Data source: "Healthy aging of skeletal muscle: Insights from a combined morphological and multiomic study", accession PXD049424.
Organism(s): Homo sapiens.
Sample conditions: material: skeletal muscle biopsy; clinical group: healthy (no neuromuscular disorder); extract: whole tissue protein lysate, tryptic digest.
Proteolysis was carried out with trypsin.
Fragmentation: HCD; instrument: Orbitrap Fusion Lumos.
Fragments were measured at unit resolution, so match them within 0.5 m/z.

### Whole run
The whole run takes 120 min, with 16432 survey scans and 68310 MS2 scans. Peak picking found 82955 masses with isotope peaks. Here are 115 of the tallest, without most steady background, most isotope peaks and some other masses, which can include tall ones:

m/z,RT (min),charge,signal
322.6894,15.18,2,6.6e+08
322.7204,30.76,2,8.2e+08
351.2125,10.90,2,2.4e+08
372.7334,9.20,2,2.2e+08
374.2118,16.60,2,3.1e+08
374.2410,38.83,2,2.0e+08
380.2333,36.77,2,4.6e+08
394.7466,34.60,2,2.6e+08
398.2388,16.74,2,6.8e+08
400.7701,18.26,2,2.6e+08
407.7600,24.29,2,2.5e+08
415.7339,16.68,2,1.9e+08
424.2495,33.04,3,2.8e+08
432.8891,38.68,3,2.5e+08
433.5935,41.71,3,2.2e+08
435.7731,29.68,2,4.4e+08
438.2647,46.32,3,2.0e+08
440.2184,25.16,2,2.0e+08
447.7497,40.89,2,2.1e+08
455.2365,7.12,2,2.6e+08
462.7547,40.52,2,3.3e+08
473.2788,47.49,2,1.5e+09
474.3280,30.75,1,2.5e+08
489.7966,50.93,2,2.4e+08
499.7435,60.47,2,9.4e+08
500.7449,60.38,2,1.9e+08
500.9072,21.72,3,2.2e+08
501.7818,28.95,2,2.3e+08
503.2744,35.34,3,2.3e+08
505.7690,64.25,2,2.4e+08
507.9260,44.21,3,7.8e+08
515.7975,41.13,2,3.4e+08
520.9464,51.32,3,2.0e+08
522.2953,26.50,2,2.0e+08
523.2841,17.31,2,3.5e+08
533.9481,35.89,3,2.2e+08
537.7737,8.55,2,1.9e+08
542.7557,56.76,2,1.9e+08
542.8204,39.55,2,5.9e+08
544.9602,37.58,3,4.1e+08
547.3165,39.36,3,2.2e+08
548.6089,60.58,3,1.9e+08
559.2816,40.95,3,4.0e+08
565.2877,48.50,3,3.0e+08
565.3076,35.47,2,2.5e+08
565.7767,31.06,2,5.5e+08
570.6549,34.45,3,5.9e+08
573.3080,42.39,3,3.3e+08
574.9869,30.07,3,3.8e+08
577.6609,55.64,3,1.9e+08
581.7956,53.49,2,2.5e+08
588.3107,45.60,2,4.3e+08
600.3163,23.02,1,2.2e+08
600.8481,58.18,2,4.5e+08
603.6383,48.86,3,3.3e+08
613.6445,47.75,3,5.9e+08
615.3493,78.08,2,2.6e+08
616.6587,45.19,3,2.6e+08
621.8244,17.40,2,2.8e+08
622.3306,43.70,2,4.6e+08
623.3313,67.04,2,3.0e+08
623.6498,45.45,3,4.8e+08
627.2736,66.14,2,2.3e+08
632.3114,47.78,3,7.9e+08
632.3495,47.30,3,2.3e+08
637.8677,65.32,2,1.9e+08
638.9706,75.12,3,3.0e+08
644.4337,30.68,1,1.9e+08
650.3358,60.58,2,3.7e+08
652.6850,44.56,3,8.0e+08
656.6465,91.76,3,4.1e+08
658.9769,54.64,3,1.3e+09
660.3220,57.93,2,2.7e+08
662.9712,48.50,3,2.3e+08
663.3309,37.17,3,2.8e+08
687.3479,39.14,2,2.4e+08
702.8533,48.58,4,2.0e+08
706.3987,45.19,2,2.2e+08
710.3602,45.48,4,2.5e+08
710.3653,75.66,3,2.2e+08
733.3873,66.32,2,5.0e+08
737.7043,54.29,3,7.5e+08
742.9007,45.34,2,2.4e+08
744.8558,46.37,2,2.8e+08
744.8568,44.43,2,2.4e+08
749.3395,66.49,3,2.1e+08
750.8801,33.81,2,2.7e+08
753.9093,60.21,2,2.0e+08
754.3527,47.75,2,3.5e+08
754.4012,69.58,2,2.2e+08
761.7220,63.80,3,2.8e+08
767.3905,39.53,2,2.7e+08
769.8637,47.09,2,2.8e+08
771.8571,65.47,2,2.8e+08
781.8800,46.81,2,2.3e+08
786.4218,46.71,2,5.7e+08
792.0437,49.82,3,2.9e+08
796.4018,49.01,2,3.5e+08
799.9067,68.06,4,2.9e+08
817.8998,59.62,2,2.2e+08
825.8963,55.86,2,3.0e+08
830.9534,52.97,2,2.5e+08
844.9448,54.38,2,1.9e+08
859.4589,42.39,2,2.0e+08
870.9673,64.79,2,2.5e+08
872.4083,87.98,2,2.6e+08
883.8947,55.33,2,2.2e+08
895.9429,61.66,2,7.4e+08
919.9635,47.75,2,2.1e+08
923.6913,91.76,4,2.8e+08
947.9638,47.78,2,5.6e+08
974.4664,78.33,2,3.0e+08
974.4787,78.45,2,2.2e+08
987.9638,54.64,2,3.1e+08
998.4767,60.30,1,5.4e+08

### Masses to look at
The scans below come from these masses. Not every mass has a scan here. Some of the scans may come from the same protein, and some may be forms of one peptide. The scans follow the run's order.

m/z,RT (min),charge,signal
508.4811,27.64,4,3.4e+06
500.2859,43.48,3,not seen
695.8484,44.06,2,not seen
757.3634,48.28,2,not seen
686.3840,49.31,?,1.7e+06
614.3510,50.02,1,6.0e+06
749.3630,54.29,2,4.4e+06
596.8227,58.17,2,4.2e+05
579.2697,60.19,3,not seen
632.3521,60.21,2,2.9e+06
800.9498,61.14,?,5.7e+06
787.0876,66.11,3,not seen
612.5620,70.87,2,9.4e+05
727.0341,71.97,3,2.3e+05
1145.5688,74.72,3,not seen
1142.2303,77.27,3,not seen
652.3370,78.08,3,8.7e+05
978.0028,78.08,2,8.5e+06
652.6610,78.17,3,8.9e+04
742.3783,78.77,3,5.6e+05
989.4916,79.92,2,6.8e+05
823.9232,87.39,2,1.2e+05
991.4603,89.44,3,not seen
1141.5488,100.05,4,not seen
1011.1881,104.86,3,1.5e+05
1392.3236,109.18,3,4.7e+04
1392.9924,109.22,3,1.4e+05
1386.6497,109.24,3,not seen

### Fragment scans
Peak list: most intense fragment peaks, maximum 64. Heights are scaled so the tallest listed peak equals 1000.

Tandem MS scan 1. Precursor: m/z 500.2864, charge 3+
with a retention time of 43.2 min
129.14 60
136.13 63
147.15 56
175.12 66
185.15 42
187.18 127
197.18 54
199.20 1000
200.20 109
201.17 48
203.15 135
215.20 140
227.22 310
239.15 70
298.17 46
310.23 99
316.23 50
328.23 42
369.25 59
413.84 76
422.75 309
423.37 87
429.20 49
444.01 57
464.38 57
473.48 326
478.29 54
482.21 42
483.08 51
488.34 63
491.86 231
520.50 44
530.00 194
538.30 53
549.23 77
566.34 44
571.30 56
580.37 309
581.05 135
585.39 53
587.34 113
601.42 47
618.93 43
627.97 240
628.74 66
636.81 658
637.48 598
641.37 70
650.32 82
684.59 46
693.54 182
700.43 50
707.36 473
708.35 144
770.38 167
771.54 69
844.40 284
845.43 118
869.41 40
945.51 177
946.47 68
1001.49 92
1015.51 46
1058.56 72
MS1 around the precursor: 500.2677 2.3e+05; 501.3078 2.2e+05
Putative peptide: LILTLTHGTAVCTR
P(correct): 90%
Fragment ions:
175.12 y1 +R
478.29 y4 +VCT
549.23 y5 +A
650.32 y6 +T
707.36 y7 +G
844.40 y8 +H
422.75 y8²⁺
945.51 y9 +T
473.48 y9²⁺
1058.56 y10 +L
530.00 y10²⁺
580.37 y11²⁺ +T
636.81 y12²⁺ +L
693.54 y13²⁺ +I
227.22 b2 +LI
627.97 y12-H2O²⁺
199.20 a2
708.35 y7 iso1
845.43 y8 iso1
946.47 y9 iso1

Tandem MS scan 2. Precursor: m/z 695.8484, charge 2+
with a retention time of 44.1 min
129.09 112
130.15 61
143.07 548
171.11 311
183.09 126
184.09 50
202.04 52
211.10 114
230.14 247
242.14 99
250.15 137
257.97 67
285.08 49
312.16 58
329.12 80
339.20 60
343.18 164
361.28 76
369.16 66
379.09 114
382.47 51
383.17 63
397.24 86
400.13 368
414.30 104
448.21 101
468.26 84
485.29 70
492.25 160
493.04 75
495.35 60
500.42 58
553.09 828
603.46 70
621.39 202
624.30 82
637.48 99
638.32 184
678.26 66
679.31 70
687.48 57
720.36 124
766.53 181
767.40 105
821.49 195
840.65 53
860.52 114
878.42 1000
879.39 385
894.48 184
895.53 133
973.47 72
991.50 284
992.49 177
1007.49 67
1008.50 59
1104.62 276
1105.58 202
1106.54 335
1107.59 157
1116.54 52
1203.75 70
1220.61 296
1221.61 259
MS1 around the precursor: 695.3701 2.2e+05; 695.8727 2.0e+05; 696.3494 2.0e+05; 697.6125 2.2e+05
Putative peptide: AVNDLGTVEIECK
P(correct): 90%
Fragment ions:
250.15 y2 +CK
379.09 y3 +E
492.25 y4 +I
621.39 y5 +E
720.36 y6 +V
821.49 y7 +T
878.42 y8 +G
991.50 y9 +L
1106.54 y10 +D
1220.61 y11 +N
171.11 b2 +AV
285.08 b3 +N
400.13 b4 +D
129.09 y1-H2O
860.52 y8-H2O
973.47 y9-H2O
383.17 b4-NH3
495.35 b5-H2O
143.07 a2
485.29 a5
879.39 y8 iso1
992.49 y9 iso1
1107.59 y10 iso1
1221.61 y11 iso1

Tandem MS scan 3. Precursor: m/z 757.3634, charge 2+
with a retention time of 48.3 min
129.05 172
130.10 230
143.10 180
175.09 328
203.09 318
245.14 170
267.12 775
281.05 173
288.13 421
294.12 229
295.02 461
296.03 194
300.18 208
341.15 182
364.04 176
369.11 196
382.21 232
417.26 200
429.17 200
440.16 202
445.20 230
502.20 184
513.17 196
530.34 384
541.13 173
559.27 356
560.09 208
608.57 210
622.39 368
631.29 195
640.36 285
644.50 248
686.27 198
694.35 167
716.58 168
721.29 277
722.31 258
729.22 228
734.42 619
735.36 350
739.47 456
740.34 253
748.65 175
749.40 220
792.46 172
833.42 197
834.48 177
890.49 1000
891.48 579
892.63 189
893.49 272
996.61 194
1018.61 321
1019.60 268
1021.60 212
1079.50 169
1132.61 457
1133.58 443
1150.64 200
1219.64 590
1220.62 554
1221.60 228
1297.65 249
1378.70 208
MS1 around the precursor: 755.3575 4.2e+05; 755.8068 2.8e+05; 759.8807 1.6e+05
Putative peptide: M[+15.9949]FSNQGVCTLEIR
P(correct): 90%
Fragment ions:
175.09 y1 +R
288.13 y2 +I
417.26 y3 +E
530.34 y4 +L
631.29 y5 +T
734.42 y6 +C
833.42 y7 +V
890.49 y8 +G
1018.61 y9 +Q
1132.61 y10 +N
1219.64 y11 +S
295.02 b2 +M[+15.9949]F
382.21 b3 +S
1079.50 b10-H2O
267.12 a2
748.65 prec-H2O²⁺
735.36 y6 iso1
891.48 y8 iso1
1220.62 y11 iso1

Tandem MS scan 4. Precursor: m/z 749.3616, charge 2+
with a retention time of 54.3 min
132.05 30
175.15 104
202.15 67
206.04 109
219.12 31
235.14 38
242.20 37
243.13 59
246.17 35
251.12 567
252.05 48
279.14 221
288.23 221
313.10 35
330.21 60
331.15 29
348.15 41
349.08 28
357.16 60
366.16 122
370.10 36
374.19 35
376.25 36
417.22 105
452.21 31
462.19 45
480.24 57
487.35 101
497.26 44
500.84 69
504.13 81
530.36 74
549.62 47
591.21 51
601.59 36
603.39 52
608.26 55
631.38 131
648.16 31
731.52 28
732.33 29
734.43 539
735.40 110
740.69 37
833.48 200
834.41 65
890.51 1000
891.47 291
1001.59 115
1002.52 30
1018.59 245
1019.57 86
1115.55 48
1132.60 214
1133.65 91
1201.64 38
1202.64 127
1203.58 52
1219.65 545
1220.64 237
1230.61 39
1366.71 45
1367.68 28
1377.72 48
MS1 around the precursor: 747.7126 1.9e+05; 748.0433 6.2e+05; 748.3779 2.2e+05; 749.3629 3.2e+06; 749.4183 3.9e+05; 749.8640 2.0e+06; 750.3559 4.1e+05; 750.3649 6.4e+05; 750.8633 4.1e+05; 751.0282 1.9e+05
Relative to scan 3, this peptide measures about 16.00 Da lighter. The peaks in common include that scan's y4, y5, y6, y7, y8, y9, y10 and y11. Moved by the same mass: that scan's b2 to 279.14, b3 to 366.16.
Putative peptide: MFSNQGVCTLEIR
P(correct): 90%
Fragment ions:
175.15 y1 +R
288.23 y2 +I
417.22 y3 +E
530.36 y4 +L
631.38 y5 +T
734.43 y6 +C
833.48 y7 +V
890.51 y8 +G
1018.59 y9 +Q
1132.60 y10 +N
1219.65 y11 +S
1366.71 y12 +F
279.14 b2 +MF
366.16 b3 +S
480.24 b4 +N
608.26 b5 +Q
1001.59 y9-NH3
500.84 y9-H2O²⁺
1115.55 y10-NH3
1201.64 y11-H2O
1202.64 y11-NH3
348.15 b3-H2O
462.19 b4-H2O
591.21 b5-NH3
251.12 a2
452.21 a4
735.40 y6 iso1
834.41 y7 iso1
891.47 y8 iso1
1002.52 y9-NH3 iso1
1019.57 y9 iso1
1133.65 y10 iso1
1203.58 y11-NH3 iso1
1220.64 y11 iso1
1367.68 y12 iso1

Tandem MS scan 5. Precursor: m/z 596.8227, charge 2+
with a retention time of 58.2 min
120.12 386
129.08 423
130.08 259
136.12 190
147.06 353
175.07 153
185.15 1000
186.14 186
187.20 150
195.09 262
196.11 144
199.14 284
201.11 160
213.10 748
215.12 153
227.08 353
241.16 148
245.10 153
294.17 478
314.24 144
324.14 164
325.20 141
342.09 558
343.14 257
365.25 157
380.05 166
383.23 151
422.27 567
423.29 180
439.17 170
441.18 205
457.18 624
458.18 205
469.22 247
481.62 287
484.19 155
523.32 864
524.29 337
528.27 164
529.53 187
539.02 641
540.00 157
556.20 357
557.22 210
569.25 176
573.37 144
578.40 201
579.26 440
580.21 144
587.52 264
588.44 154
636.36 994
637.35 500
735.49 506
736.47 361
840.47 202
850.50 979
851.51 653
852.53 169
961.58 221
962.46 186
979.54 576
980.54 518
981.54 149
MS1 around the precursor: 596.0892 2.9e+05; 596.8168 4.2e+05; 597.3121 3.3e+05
Putative peptide: no confident match

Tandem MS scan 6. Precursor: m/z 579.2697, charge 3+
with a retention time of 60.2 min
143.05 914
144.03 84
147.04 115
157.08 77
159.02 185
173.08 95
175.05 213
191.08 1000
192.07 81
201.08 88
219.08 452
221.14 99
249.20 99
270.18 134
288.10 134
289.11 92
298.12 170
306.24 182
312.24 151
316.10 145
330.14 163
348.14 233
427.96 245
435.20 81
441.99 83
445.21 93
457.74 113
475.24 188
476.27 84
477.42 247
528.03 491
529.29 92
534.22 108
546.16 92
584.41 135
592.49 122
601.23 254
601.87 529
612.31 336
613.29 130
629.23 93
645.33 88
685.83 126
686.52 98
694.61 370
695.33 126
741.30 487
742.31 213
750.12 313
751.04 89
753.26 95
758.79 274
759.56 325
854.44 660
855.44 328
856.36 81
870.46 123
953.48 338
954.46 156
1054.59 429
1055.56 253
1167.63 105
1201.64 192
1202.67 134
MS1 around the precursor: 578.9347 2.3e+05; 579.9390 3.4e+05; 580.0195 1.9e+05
Putative peptide: SMEWFTVIEHYHR isolated at M+1
P(correct): 80%
Fragment ions:
175.05 y1 +R
312.24 y2 +H
475.24 y3 +Y
612.31 y4 +H
741.30 y5 +E
854.44 y6 +I
427.96 y6²⁺
953.48 y7 +V
477.42 y7²⁺
1054.59 y8 +T
528.03 y8²⁺
1201.64 y9 +F
601.23 y9²⁺
694.61 y10²⁺ +W
758.79 y11²⁺ +E
219.08 b2 +SM
348.14 b3 +E
534.22 b4 +W
157.08 y1-H2O
592.49 y9-H2O²⁺
201.08 b2-H2O
330.14 b3-H2O
191.08 a2
159.02 imm W
613.29 y4 iso1
742.31 y5 iso1
855.44 y6 iso1
954.46 y7 iso1
1055.56 y8 iso1
1202.67 y9 iso1

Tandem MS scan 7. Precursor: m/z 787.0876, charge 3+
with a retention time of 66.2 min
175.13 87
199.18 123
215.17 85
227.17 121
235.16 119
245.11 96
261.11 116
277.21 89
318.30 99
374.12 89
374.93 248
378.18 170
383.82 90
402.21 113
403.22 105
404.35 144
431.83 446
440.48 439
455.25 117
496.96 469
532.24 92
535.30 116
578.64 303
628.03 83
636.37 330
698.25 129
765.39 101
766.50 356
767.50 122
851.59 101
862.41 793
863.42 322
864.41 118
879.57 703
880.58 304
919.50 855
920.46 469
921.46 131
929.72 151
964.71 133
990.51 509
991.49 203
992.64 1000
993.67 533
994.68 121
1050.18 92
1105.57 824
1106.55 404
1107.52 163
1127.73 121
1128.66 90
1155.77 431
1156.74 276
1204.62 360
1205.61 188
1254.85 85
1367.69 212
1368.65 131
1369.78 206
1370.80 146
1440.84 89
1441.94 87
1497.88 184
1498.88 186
Putative peptide: RIGQPTLLLYVDAGPETMTQR
P(correct): 99%
Fragment ions:
175.13 y1 +R
404.35 y3 +TQ
535.30 y4 +M
636.37 y5 +T
765.39 y6 +E
862.41 y7 +P
431.83 y7²⁺
919.50 y8 +G
990.51 y9 +A
1105.57 y10 +D
1204.62 y11 +V
1367.69 y12 +Y
455.25 b4
766.50 b7 +PTL
383.82 b7²⁺
879.57 b8 +L
440.48 b8²⁺
992.64 b9 +L
496.96 b9²⁺
1155.77 b10 +Y
578.64 b10²⁺
1254.85 b11 +V
628.03 b11²⁺
1369.78 b12 +D
1440.84 b13 +A
1497.88 b14 +G
851.59 a8
964.71 a9
767.50 b7 iso1
863.42 y7 iso1
880.58 b8 iso1
920.46 y8 iso1
991.49 y9 iso1
993.67 b9 iso1
1106.55 y10 iso1
1156.74 b10 iso1
1205.61 y11 iso1
1368.65 y12 iso1
1370.80 b12 iso1
1441.94 b13 iso1
1498.88 b14 iso1

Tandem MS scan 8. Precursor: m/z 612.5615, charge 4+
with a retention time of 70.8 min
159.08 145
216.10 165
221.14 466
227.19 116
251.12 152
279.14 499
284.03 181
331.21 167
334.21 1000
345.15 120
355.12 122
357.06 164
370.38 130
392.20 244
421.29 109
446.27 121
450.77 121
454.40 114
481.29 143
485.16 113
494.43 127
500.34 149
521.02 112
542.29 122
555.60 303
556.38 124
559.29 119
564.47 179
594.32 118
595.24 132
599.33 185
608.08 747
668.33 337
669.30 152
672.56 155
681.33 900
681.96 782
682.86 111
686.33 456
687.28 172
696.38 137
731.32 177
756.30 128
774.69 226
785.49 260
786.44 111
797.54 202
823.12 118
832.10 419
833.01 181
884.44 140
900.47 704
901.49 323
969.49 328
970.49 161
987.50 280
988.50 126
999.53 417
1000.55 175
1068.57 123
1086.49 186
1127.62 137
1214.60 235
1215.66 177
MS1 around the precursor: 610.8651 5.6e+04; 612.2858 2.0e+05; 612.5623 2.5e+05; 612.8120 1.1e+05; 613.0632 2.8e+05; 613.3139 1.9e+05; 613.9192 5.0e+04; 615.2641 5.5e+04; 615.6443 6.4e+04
Putative peptide: KVNAEGSVDSVFSQVCTHLDALK
P(correct): 90%
Fragment ions:
331.21 y3 +ALK
446.27 y4 +D
559.29 y5 +L
696.38 y6 +H
797.54 y7 +T
999.53 y9 +VC
500.34 y9²⁺
1127.62 y10 +Q
564.47 y10²⁺
1214.60 y11 +S
681.33 y12²⁺ +F
832.10 y15²⁺ +DSV
542.29 b5
599.33 b6 +G
686.33 b7 +S
785.49 b8 +V
987.50 b10 +DS
494.43 b10²⁺
1086.49 b11 +V
969.49 b10-H2O
1068.57 b11-H2O
450.77 b9²⁺ or y8²⁺
668.33 b7-H2O or b19³⁺
774.69 y14²⁺ or b15²⁺
900.47 y8 or b9
687.28 b7 iso1
786.44 b8 iso1
988.50 b10 iso1
1000.55 y9 iso1

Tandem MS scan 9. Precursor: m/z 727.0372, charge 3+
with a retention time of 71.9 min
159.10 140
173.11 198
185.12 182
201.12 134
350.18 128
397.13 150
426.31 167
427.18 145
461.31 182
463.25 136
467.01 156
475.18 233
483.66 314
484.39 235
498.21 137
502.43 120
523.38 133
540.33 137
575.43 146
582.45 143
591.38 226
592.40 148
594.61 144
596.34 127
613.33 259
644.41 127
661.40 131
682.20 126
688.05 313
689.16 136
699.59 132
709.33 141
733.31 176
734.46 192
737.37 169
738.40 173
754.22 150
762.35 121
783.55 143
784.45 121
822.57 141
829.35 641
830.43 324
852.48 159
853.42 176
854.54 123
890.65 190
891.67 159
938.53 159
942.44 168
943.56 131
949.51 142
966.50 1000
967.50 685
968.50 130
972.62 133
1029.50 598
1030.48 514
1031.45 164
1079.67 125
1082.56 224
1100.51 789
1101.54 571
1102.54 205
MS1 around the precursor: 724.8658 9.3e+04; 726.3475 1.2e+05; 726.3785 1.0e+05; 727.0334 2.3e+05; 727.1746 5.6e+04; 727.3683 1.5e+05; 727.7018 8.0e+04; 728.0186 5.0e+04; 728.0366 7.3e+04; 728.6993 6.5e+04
Putative peptide: VIHLQFNNIASITDDTFCK
P(correct): 90%
Fragment ions:
397.13 y3 +FCK
498.21 y4 +T
613.33 y5 +D
829.35 y7 +TD
942.44 y8 +I
1029.50 y9 +S
1100.51 y10 +A
350.18 b3 +VIH
463.25 b4 +L
591.38 b5 +Q
738.40 b6 +F
852.48 b7 +N
966.50 b8 +N
483.66 b8²⁺
1079.67 b9 +I
540.33 b9²⁺
949.51 b8-NH3
185.12 a2
938.53 a8
830.43 y7 iso1
967.50 b8 iso1
1101.54 y10 iso1

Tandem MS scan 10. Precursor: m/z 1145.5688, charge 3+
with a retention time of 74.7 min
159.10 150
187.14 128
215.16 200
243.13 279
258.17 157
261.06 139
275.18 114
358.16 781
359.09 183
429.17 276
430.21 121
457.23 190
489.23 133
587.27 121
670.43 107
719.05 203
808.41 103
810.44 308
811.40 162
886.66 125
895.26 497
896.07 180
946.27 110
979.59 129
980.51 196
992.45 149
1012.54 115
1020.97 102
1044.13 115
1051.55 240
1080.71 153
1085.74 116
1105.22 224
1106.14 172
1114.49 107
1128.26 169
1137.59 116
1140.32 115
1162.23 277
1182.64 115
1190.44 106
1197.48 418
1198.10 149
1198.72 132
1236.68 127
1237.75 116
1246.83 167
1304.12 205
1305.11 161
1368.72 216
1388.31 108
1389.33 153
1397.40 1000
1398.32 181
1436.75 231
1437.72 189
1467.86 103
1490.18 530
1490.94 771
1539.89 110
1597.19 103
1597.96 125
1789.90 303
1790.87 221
Putative peptide: IEDVWGENVALTW(diox)TPPKDDGNAAITGYTIQK
P(correct): 35%
Fragment ions:
275.18 y2 +QK
489.23 y4 +TI
810.44 y7 +TGY
1236.68 y12
895.26 y17²⁺
1105.22 y20²⁺ +TW(diox)T
1197.48 y22²⁺ +AL
1246.83 y23²⁺ +V
1490.18 y27²⁺
1597.19 y29²⁺ +DV
243.13 b2 +IE
358.16 b3 +D
457.23 b4 +V
258.17 y2-NH3
215.16 a2
429.17 a4
1304.12 y24²⁺ or b24-H2O²⁺
159.10 imm W
359.09 b3 iso1
1237.75 y12 iso1

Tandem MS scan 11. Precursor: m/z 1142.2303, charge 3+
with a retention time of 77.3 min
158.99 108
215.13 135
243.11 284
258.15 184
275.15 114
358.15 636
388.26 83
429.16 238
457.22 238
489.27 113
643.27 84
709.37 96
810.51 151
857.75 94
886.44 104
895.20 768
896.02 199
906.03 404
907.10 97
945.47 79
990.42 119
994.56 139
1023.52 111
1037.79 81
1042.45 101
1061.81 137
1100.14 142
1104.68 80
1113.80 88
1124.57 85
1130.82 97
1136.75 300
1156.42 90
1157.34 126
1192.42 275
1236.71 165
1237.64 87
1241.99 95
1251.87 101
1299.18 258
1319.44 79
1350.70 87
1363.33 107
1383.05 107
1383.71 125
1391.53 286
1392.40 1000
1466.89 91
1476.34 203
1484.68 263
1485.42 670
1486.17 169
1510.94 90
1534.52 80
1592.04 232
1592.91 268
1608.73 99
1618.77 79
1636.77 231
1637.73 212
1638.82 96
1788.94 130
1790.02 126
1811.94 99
Putative peptide: none found

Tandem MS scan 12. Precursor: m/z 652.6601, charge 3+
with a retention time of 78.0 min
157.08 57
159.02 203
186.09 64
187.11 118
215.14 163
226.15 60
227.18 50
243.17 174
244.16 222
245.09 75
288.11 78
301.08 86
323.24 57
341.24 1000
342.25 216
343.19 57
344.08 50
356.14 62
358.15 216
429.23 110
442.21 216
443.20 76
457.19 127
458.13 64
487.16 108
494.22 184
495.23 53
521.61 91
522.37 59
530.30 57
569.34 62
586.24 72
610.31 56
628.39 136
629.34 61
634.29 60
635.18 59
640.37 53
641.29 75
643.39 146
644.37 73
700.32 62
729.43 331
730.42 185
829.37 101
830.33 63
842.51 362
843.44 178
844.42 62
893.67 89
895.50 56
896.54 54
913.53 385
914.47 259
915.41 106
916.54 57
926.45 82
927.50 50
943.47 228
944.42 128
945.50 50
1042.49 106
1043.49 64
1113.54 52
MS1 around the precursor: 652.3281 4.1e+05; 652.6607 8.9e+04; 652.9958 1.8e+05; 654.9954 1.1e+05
Putative peptide: IEDVWGEN(deam)VALTWTPPK
P(correct): 80%
Lower-ranked matches: IEDVWGENVALTWTPPK isolated at M+1, probability 10%
Fragment ions under the best match:
244.16 y2 +PK
341.24 y3 +P
442.21 y4 +T
628.39 y5 +W
729.43 y6 +T
842.51 y7 +L
913.53 y8 +A
243.17 b2 +IE
358.15 b3 +D
643.39 b5 +VW
700.32 b6 +G
829.37 b7 +E
1043.49 b9 +N(deam)V
323.24 y3-H2O
610.31 y5-H2O
895.50 y8-H2O
926.45 b8-H2O
215.14 a2
429.23 a4
457.19 b4 or y8²⁺
159.02 imm W
443.20 y4 iso1
629.34 y5 iso1
644.37 b5 iso1
730.42 y6 iso1
830.33 b7 iso1
843.44 y7 iso1
914.47 y8 iso1
927.50 b8-H2O iso1

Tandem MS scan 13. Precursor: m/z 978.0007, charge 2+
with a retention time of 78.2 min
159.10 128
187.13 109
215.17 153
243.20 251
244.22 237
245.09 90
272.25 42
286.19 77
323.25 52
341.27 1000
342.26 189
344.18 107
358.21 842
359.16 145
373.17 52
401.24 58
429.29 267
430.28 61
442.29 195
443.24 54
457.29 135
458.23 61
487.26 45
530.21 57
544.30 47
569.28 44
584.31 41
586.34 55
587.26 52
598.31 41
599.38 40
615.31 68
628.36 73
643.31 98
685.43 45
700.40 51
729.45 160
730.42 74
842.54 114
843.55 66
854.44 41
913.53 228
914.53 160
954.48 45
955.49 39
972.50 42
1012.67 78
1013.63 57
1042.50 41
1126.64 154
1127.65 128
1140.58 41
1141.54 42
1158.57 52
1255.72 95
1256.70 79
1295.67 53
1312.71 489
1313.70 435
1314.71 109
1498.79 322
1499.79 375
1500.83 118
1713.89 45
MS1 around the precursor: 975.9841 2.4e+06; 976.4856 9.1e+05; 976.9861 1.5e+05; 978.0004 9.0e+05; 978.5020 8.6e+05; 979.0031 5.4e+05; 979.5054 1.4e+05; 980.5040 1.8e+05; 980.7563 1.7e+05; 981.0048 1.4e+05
Putative peptide: IEDVWGENVALTWTPPK
P(correct): 99%
Fragment ions:
244.22 y2 +PK
341.27 y3 +P
442.29 y4 +T
628.36 y5 +W
729.45 y6 +T
842.54 y7 +L
913.53 y8 +A
1012.67 y9 +V
1126.64 y10 +N
1255.72 y11 +E
1312.71 y12 +G
1498.79 y13 +W
243.20 b2 +IE
358.21 b3 +D
457.29 b4 +V
643.31 b5 +W
700.40 b6 +G
1042.50 b9 +ENV
323.25 y3-H2O
1295.67 y12-NH3
215.17 a2
429.29 a4
615.31 a5
159.10 imm W
359.16 b3 iso1
443.24 y4 iso1
730.42 y6 iso1
843.55 y7 iso1
914.53 y8 iso1
1013.63 y9 iso1
1127.65 y10 iso1
1256.70 y11 iso1
1313.70 y12 iso1
1499.79 y13 iso1

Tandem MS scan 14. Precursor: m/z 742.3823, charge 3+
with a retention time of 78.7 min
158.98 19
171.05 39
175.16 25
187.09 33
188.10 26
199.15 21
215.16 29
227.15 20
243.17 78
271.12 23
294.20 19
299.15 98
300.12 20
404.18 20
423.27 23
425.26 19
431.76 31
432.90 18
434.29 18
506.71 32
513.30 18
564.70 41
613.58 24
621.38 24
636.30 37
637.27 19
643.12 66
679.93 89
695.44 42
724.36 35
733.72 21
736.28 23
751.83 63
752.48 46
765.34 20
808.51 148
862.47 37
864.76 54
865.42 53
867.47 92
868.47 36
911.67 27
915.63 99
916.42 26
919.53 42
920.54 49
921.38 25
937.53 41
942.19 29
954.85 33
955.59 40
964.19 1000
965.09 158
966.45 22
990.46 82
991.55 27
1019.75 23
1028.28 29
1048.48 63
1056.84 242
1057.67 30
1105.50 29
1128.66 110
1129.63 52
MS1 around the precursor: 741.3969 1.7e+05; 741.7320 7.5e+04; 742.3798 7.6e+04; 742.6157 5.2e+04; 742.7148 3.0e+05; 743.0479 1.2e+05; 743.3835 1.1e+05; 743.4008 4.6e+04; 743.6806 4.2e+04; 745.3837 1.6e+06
Compared with scan 7, this peptide measures about 134.12 Da lighter. Shared peaks include that scan's y1, y3, y5, y6, y7, y8 and y9.
Putative peptide: IGQPTLLLYVDAGPETMTQR + a sodium ion in place of a proton (+21.982 Da) (site open)
P(correct): 90%
Fragment ions:
175.16 y1 +R
404.18 y3 +TQ
636.30 y5 +TM
765.34 y6 +E
862.47 y7 +P
919.53 y8 +G
990.46 y9 +A
751.83 y13²⁺
915.63 y16²⁺ +TLL
964.19 y17²⁺ +P
1028.28 y18²⁺ +Q
1056.84 y19²⁺ +G
171.05 b2 +IG
299.15 b3 +Q
911.67 b17²⁺
271.12 a3
808.51 y14²⁺ or a8
637.27 y5 iso1
991.55 y9 iso1

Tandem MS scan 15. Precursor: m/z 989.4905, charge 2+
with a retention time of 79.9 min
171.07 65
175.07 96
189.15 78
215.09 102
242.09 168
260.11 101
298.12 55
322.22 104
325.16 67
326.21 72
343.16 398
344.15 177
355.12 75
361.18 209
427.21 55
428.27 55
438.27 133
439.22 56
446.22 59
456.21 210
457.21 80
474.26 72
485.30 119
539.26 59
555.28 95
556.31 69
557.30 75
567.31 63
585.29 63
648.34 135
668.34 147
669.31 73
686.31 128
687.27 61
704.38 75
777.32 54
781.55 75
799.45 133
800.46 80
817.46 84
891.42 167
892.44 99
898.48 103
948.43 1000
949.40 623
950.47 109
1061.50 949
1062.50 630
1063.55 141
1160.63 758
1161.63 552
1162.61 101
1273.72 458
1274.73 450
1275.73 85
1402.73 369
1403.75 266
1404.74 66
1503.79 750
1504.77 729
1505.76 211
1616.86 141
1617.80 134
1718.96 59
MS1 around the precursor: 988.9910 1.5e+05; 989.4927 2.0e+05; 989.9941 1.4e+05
Putative peptide: TSATITELVIGN(deam)EYYFR
P(correct): 75%
Lower-ranked matches: TSATITELVIGNEYYFR isolated at M+1, probability 10%
Fragment ions under the best match:
175.07 y1 +R
322.22 y2 +F
485.30 y3 +Y
648.34 y4 +Y
777.32 y5 +E
892.44 y6 +N(deam)
1062.50 y8 +IG
1161.63 y9 +V
1403.75 y11 +EL
1504.77 y12 +T
1617.80 y13 +I
1718.96 y14 +T
189.15 b2 +TS
260.11 b3 +A
361.18 b4 +T
474.26 b5 +I
704.38 b7 +TE
817.46 b8 +L
171.07 b2-H2O
242.09 b3-H2O
343.16 b4-H2O
456.21 b5-H2O
557.30 b6-H2O
686.31 b7-H2O
799.45 b8-H2O
898.48 b9-H2O
446.22 a5
457.21 b5-H2O iso1
687.27 b7-H2O iso1
800.46 b8-H2O iso1
1063.55 y8 iso1
1162.61 y9 iso1
1404.74 y11 iso1
1505.76 y12 iso1

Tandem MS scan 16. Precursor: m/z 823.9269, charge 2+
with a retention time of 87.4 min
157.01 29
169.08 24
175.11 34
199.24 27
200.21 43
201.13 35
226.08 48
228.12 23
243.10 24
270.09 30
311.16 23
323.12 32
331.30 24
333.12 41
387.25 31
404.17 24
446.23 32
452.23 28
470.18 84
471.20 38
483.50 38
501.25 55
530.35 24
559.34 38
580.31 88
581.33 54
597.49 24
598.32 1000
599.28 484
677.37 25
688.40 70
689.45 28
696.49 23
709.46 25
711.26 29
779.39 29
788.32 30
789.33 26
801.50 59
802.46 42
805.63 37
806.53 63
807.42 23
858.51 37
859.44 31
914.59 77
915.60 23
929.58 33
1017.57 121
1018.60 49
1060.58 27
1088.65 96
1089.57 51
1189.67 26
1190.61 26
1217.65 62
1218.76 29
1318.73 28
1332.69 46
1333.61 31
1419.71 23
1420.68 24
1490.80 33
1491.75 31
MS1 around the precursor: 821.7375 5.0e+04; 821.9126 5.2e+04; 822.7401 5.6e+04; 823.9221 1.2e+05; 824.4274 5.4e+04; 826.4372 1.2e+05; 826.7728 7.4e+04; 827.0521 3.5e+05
Putative peptide: GVGTDEACLIEILASR
P(correct): 90%
Fragment ions:
175.11 y1 +R
333.12 y3 +AS
446.23 y4 +L
688.40 y6 +EI
801.50 y7 +I
914.59 y8 +L
1017.57 y9 +C
1088.65 y10 +A
1217.65 y11 +E
1332.69 y12 +D
1490.80 y14 +GT
157.01 b2 +GV
689.45 y6 iso1
915.60 y8 iso1
1018.60 y9 iso1
1089.57 y10 iso1
1218.76 y11 iso1
1333.61 y12 iso1
1491.75 y14 iso1

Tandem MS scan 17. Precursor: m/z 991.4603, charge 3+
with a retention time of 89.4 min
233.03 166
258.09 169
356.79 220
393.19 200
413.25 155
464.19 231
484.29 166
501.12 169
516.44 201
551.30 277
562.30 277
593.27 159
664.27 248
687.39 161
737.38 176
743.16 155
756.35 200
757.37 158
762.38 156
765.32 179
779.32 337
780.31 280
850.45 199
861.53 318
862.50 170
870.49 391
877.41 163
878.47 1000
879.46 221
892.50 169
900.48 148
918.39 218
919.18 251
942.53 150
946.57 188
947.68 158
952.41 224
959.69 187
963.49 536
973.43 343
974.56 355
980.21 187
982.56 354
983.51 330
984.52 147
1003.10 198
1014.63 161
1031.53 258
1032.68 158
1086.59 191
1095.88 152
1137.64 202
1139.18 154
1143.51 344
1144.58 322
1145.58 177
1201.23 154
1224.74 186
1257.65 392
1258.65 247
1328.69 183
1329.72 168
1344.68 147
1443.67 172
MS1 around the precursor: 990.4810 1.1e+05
Putative peptide: MTEAEVEQLLAGQEDANGCINYEAFVK
P(correct): 90%
Fragment ions:
393.19 y3 +FVK
464.19 y4 +A
593.27 y5 +E
756.35 y6 +Y
870.49 y7 +N
983.51 y8 +I
1086.59 y9 +C
1143.51 y10 +G
1257.65 y11 +N
1328.69 y12 +A
1443.67 y13 +D
233.03 b2 +MT
562.30 b5 +EAE
918.39 b8 +VEQ
1031.53 b9 +L
516.44 b9²⁺
765.32 b14²⁺
900.48 b8-H2O
762.38 a7
984.52 y8 iso1
1032.68 b9 iso1
1258.65 y11 iso1
1329.72 y12 iso1

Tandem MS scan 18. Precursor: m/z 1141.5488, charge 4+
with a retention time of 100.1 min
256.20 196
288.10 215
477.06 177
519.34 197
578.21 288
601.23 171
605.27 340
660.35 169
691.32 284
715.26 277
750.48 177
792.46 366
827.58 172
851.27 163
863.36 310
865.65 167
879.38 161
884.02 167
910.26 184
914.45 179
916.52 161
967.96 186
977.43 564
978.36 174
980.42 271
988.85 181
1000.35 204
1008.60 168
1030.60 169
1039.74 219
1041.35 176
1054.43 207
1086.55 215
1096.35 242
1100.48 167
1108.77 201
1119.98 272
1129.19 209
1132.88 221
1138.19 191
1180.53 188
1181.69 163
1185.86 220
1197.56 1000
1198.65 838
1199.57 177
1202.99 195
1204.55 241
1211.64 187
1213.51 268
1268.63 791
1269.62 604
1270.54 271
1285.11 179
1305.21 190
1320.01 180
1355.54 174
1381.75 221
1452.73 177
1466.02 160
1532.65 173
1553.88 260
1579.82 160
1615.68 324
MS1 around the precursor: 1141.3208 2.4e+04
Putative peptide: IYKNPVYEDFDFSEAPMFTQPLVNTYAIAGYNATLNCSVR isolated at M+1
P(correct): 75%
Lower-ranked matches: IYKNPVYEDFDFSEAPMFTQPLVN[+0.9840]TYAIAGYNATLNCSVR, probability 5%
Fragment ions under the best match:
578.21 y5
691.32 y6 +L
792.46 y7 +T
863.36 y8 +A
977.43 y9 +N
1197.56 y11 +GY
1268.63 y12 +A
1381.75 y13 +I
1452.73 y14 +A
1615.68 y15 +Y
519.34 b4
715.26 b6 +PV
256.20 y2-H2O
1180.53 y11-NH3
1202.99 b20-H2O²⁺
978.36 y9 iso1
1181.69 y11-NH3 iso1
1198.65 y11 iso1

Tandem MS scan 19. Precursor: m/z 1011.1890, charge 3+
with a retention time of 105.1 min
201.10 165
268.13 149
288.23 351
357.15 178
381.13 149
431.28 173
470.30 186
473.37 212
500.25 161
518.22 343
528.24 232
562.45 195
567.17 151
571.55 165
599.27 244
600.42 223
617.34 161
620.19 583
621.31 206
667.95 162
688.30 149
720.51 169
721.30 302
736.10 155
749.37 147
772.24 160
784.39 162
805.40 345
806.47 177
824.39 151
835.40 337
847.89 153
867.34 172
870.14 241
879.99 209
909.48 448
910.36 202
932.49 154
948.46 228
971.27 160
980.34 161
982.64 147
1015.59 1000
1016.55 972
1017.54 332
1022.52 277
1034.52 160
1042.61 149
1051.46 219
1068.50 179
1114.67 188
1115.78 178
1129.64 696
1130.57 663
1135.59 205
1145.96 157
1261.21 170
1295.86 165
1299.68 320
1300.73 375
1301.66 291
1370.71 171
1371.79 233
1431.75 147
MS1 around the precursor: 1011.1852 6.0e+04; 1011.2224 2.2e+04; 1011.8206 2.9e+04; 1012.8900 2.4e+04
Putative peptide: AFADAMEVIPSTLAENAGLNPISTVTELR isolated at M+1
P(correct): 70%
Lower-ranked matches: AFADAMEVIPSTLAENAGLN(deam)PISTVTELR, probability 10%; AFADAMEVIPSTLAEN(deam)AGLNPISTVTELR, probability 5%
Fragment ions under the best match:
288.23 y2 +LR
518.22 y4 +TE
617.34 y5 +V
805.40 y7 +ST
1015.59 y9 +PI
1129.64 y10 +N
1299.68 y12 +GL
1370.71 y13 +A
835.40 b8
948.46 b9 +I
500.25 y4-H2O
201.10 b2-H2O
806.47 y7 iso1

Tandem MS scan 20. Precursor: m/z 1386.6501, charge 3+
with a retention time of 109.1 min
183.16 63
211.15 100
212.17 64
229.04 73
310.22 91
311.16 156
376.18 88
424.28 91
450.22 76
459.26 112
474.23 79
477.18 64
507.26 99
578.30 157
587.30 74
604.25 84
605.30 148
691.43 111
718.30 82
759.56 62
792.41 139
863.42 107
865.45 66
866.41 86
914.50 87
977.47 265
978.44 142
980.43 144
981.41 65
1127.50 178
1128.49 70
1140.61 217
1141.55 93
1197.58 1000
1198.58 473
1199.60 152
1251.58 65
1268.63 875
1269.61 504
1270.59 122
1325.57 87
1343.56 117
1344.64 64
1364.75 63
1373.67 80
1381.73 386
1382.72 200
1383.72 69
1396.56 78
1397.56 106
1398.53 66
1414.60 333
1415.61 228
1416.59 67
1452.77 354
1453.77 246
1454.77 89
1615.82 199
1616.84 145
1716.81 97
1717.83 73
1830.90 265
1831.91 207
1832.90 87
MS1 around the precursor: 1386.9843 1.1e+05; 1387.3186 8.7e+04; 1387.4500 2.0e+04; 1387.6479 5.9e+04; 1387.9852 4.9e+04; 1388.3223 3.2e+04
Putative peptide: NPVYEDFDFSEAPMFTQPLVNTYAIAGYNATLNCSVR
P(correct): 90%
Fragment ions:
578.30 y5
691.43 y6 +L
792.41 y7 +T
863.42 y8 +A
977.47 y9 +N
1140.61 y10 +Y
1197.58 y11 +G
1268.63 y12 +A
1381.73 y13 +I
1452.77 y14 +A
1615.82 y15 +Y
1716.81 y16 +T
1830.90 y17 +N
212.17 b2 +NP
311.16 b3 +V
474.23 b4 +Y
718.30 b6 +ED
865.45 b7 +F
980.43 b8 +D
1127.50 b9 +F
1343.56 b11 +SE
1414.60 b12 +A
1251.58 y12-NH3
1364.75 y13-NH3
1325.57 b11-H2O
1396.56 b12-H2O
1397.56 b12-NH3
978.44 y9 iso1
981.41 b8 iso1
1128.49 b9 iso1
1141.55 y10 iso1
1198.58 y11 iso1
1269.61 y12 iso1
1382.72 y13 iso1
1398.53 b12-NH3 iso1
1415.61 b12 iso1
1453.77 y14 iso1
1616.84 y15 iso1
1717.83 y16 iso1
1831.91 y17 iso1

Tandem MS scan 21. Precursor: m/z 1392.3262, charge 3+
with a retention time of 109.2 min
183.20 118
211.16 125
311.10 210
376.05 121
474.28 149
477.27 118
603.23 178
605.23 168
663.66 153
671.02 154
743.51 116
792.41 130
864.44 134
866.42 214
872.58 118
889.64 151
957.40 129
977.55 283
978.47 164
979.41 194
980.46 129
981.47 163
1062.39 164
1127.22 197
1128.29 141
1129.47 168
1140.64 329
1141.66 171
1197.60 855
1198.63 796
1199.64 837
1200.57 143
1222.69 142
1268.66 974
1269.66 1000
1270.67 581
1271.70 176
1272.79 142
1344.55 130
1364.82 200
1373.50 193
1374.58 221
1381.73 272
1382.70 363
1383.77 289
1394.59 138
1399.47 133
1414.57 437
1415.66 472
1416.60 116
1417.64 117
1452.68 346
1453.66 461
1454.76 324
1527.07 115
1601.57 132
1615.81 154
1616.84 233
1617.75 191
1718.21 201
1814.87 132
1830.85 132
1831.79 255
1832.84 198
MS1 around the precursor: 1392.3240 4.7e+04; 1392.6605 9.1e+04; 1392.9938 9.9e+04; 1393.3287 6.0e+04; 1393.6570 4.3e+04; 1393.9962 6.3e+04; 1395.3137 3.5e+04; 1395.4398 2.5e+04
Putative peptide: NPVYEDFDFSEAPM[+15.9949]FTQPLVNTYAIAGYN[+0.9840]ATLNCSVR
P(correct): 25%
Lower-ranked matches: NPVYEDFDFSEAPM[+15.9949]FTQPLVNTYAIAGYNATLN[+0.9840]CSVR, probability 20%; NPVYEDFDFSEAPM[+15.9949]FTQPLVNTYAIAGYNATLNCSVR isolated at M+1, probability 20%; NPVYEDFDFSEAP[+15.9949]MFTQPLVNTYAIAGYNATLNCSVR isolated at M+1, probability 10%
Fragment ions under the best match:
792.41 y7
1269.66 y12
1382.70 y13 +I
1453.66 y14 +A
1616.84 y15 +Y
1831.79 y17 +NT
311.10 b3 +NPV
474.28 b4 +Y
603.23 b5 +E
1414.57 b12
1364.82 y13-H2O
1814.87 y17-NH3
1197.60 b10-NH3
1270.67 y12 iso1
1383.77 y13 iso1
1415.66 b12 iso1
1454.76 y14 iso1
1617.75 y15 iso1
1832.84 y17 iso1

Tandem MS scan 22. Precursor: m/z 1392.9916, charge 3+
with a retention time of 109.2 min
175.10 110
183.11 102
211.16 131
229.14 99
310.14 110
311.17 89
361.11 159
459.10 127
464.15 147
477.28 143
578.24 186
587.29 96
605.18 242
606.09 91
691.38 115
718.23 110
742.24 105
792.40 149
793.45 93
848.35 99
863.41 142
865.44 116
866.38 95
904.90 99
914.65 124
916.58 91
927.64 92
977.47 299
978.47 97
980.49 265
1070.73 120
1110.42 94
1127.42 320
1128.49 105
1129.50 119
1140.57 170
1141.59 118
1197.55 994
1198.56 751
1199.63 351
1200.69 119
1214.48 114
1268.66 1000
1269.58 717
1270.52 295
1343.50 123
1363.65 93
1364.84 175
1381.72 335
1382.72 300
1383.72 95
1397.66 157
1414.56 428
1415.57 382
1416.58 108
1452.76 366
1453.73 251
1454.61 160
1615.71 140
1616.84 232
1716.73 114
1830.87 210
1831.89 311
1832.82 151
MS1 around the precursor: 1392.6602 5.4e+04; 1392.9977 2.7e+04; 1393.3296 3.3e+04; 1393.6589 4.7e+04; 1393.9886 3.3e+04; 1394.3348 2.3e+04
Putative peptide: NPVYEDFDFSEAPM[+15.9949]FTQPLVNTYAIAGYNATLNCSVR isolated at M+3
P(correct): 50%
Lower-ranked matches: NPVYEDFDFSEAP[+15.9949]MFTQPLVNTYAIAGYNATLNCSVR isolated at M+3, probability 25%; NPVYEDFDFSEAPMFTQP[+15.9949]LVNTYAIAGYNATLNCSVR isolated at M+3, probability 10%
Fragment ions under the best match:
175.10 y1 +R
361.11 y3 +SV
464.15 y4 +C
578.24 y5 +N
691.38 y6 +L
792.40 y7 +T
863.41 y8 +A
977.47 y9 +N
1140.57 y10 +Y
1197.55 y11 +G
1268.66 y12 +A
1381.72 y13 +I
1452.76 y14 +A
1615.71 y15 +Y
1716.73 y16 +T
1830.87 y17 +N
1070.73 y20²⁺ +PLV
718.23 b6
865.44 b7 +F
980.49 b8 +D
1127.42 b9 +F
1214.48 b10 +S
1343.50 b11 +E
1414.56 b12 +A
1363.65 y13-H2O
848.35 b7-NH3
1110.42 b9-NH3
793.45 y7 iso1
978.47 y9 iso1
1128.49 b9 iso1
1141.59 y10 iso1
1198.56 y11 iso1
1269.58 y12 iso1
1382.72 y13 iso1
1415.57 b12 iso1

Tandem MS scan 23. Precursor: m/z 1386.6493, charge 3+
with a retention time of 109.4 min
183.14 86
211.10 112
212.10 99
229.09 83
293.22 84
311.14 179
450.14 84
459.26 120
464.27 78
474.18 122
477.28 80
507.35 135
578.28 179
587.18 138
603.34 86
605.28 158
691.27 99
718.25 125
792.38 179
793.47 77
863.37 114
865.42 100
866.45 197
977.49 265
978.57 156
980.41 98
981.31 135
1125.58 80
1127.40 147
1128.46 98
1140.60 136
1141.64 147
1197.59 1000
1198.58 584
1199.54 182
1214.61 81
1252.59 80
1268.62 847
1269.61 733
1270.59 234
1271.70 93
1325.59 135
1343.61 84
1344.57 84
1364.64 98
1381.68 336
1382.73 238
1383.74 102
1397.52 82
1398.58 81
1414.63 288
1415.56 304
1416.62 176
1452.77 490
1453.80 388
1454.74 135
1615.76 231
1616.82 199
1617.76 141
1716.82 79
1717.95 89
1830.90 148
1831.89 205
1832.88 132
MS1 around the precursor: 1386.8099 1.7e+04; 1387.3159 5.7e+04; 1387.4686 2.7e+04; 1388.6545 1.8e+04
The same precursor as scan 20 and at about the same time. Recurring here: that scan's y10, y11, y12, y13, y14, y15, y16 and y17.
Putative peptide: NPVYEDFDFSEAPMFTQPLVNTYAIAGYNATLNCSVR
P(correct): 90%
Fragment ions:
464.27 y4
578.28 y5 +N
691.27 y6 +L
792.38 y7 +T
863.37 y8 +A
977.49 y9 +N
1140.60 y10 +Y
1197.59 y11 +G
1268.62 y12 +A
1381.68 y13 +I
1452.77 y14 +A
1615.76 y15 +Y
1716.82 y16 +T
1830.90 y17 +N
311.14 b3 +NPV
474.18 b4 +Y
603.34 b5 +E
718.25 b6 +D
865.42 b7 +F
980.41 b8 +D
1127.40 b9 +F
1214.61 b10 +S
1343.61 b11 +E
1414.63 b12 +A
1364.64 y13-NH3
1125.58 y21-H2O²⁺
293.22 b3-H2O
1325.59 b11-H2O
1397.52 b12-NH3
1344.57 b23-H2O²⁺
793.47 y7 iso1
978.57 y9 iso1
1128.46 b9 iso1
1198.58 y11 iso1
1269.61 y12 iso1
1382.73 y13 iso1
1398.58 b12-NH3 iso1
1415.56 b12 iso1
1453.80 y14 iso1
1616.82 y15 iso1
1717.95 y16 iso1
1831.89 y17 iso1

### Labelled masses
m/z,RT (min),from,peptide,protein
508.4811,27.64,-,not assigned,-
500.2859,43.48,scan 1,LILTLTHGTAVCTR,FABP3
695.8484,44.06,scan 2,AVNDLGTVEIECK,MYBPC1
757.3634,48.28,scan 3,M[+15.9949]FSNQGVCTLEIR,MYBPC1
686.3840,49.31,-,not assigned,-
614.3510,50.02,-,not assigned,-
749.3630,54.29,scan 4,MFSNQGVCTLEIR,MYBPC1
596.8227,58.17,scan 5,not assigned,-
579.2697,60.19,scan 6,SMEWFTVIEHYHR isolated at M+1 (uncertain),"MYBPC1, if the peptide is right"
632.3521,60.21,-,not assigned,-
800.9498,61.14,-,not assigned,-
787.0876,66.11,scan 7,RIGQPTLLLYVDAGPETMTQR,AK1
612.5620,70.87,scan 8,KVNAEGSVDSVFSQVCTHLDALK,AK1
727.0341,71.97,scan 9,VIHLQFNNIASITDDTFCK,OGN
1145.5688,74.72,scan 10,IEDVWGENVALTW(diox)TPPKDDGNAAITGYTIQK (only a guess),"MYBPC1, if the peptide is right"
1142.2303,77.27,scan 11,not assigned,-
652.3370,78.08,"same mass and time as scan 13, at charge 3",IEDVWGENVALTWTPPK,MYBPC1
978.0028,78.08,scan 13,IEDVWGENVALTWTPPK,MYBPC1
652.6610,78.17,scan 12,IEDVWGEN(deam)VALTWTPPK (uncertain),MYBPC1
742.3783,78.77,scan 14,IGQPTLLLYVDAGPETMTQR with a sodium ion in place of a proton (+21.982 Da); the site is not settled,AK1
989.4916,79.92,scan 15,TSATITELVIGN(deam)EYYFR (uncertain),MYBPC1
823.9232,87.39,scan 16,GVGTDEACLIEILASR,ANXA11
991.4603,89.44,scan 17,MTEAEVEQLLAGQEDANGCINYEAFVK,MYL4
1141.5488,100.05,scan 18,IYKNPVYEDFDFSEAPMFTQPLVNTYAIAGYNATLNCSVR isolated at M+1 (uncertain),MYBPC1
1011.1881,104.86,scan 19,AFADAMEVIPSTLAENAGLNPISTVTELR isolated at M+1 (modification uncertain),CCT4
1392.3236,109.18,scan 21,NPVYEDFDFSEAPM[+15.9949]FTQPLVNTYAIAGYN[+0.9840]ATLNCSVR (only a guess),"MYBPC1, if the peptide is right"
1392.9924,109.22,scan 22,NPVYEDFDFSEAPM[+15.9949]FTQPLVNTYAIAGYNATLNCSVR isolated at M+3 (site uncertain),MYBPC1
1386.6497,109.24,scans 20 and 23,NPVYEDFDFSEAPMFTQPLVNTYAIAGYNATLNCSVR,MYBPC1

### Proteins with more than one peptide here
- Scans 2, 3, 4, 12, 13, 15, 18, 20, 22 and 23: 6 peptides of Myosin-binding protein C, slow-type (MYBPC1, Q00872). These scans cover residues 940-956, 988-1004, 1032-1071, 1095-1107 and 1121-1133 of its 1141 residues. Scans 6, 10 and 21 may belong here too.
- Scans 7, 8 and 14: 3 peptides of Adenylate kinase isoenzyme 1 (AK1, P00568). These scans cover residues 108-128 and 172-194 of its 194 residues.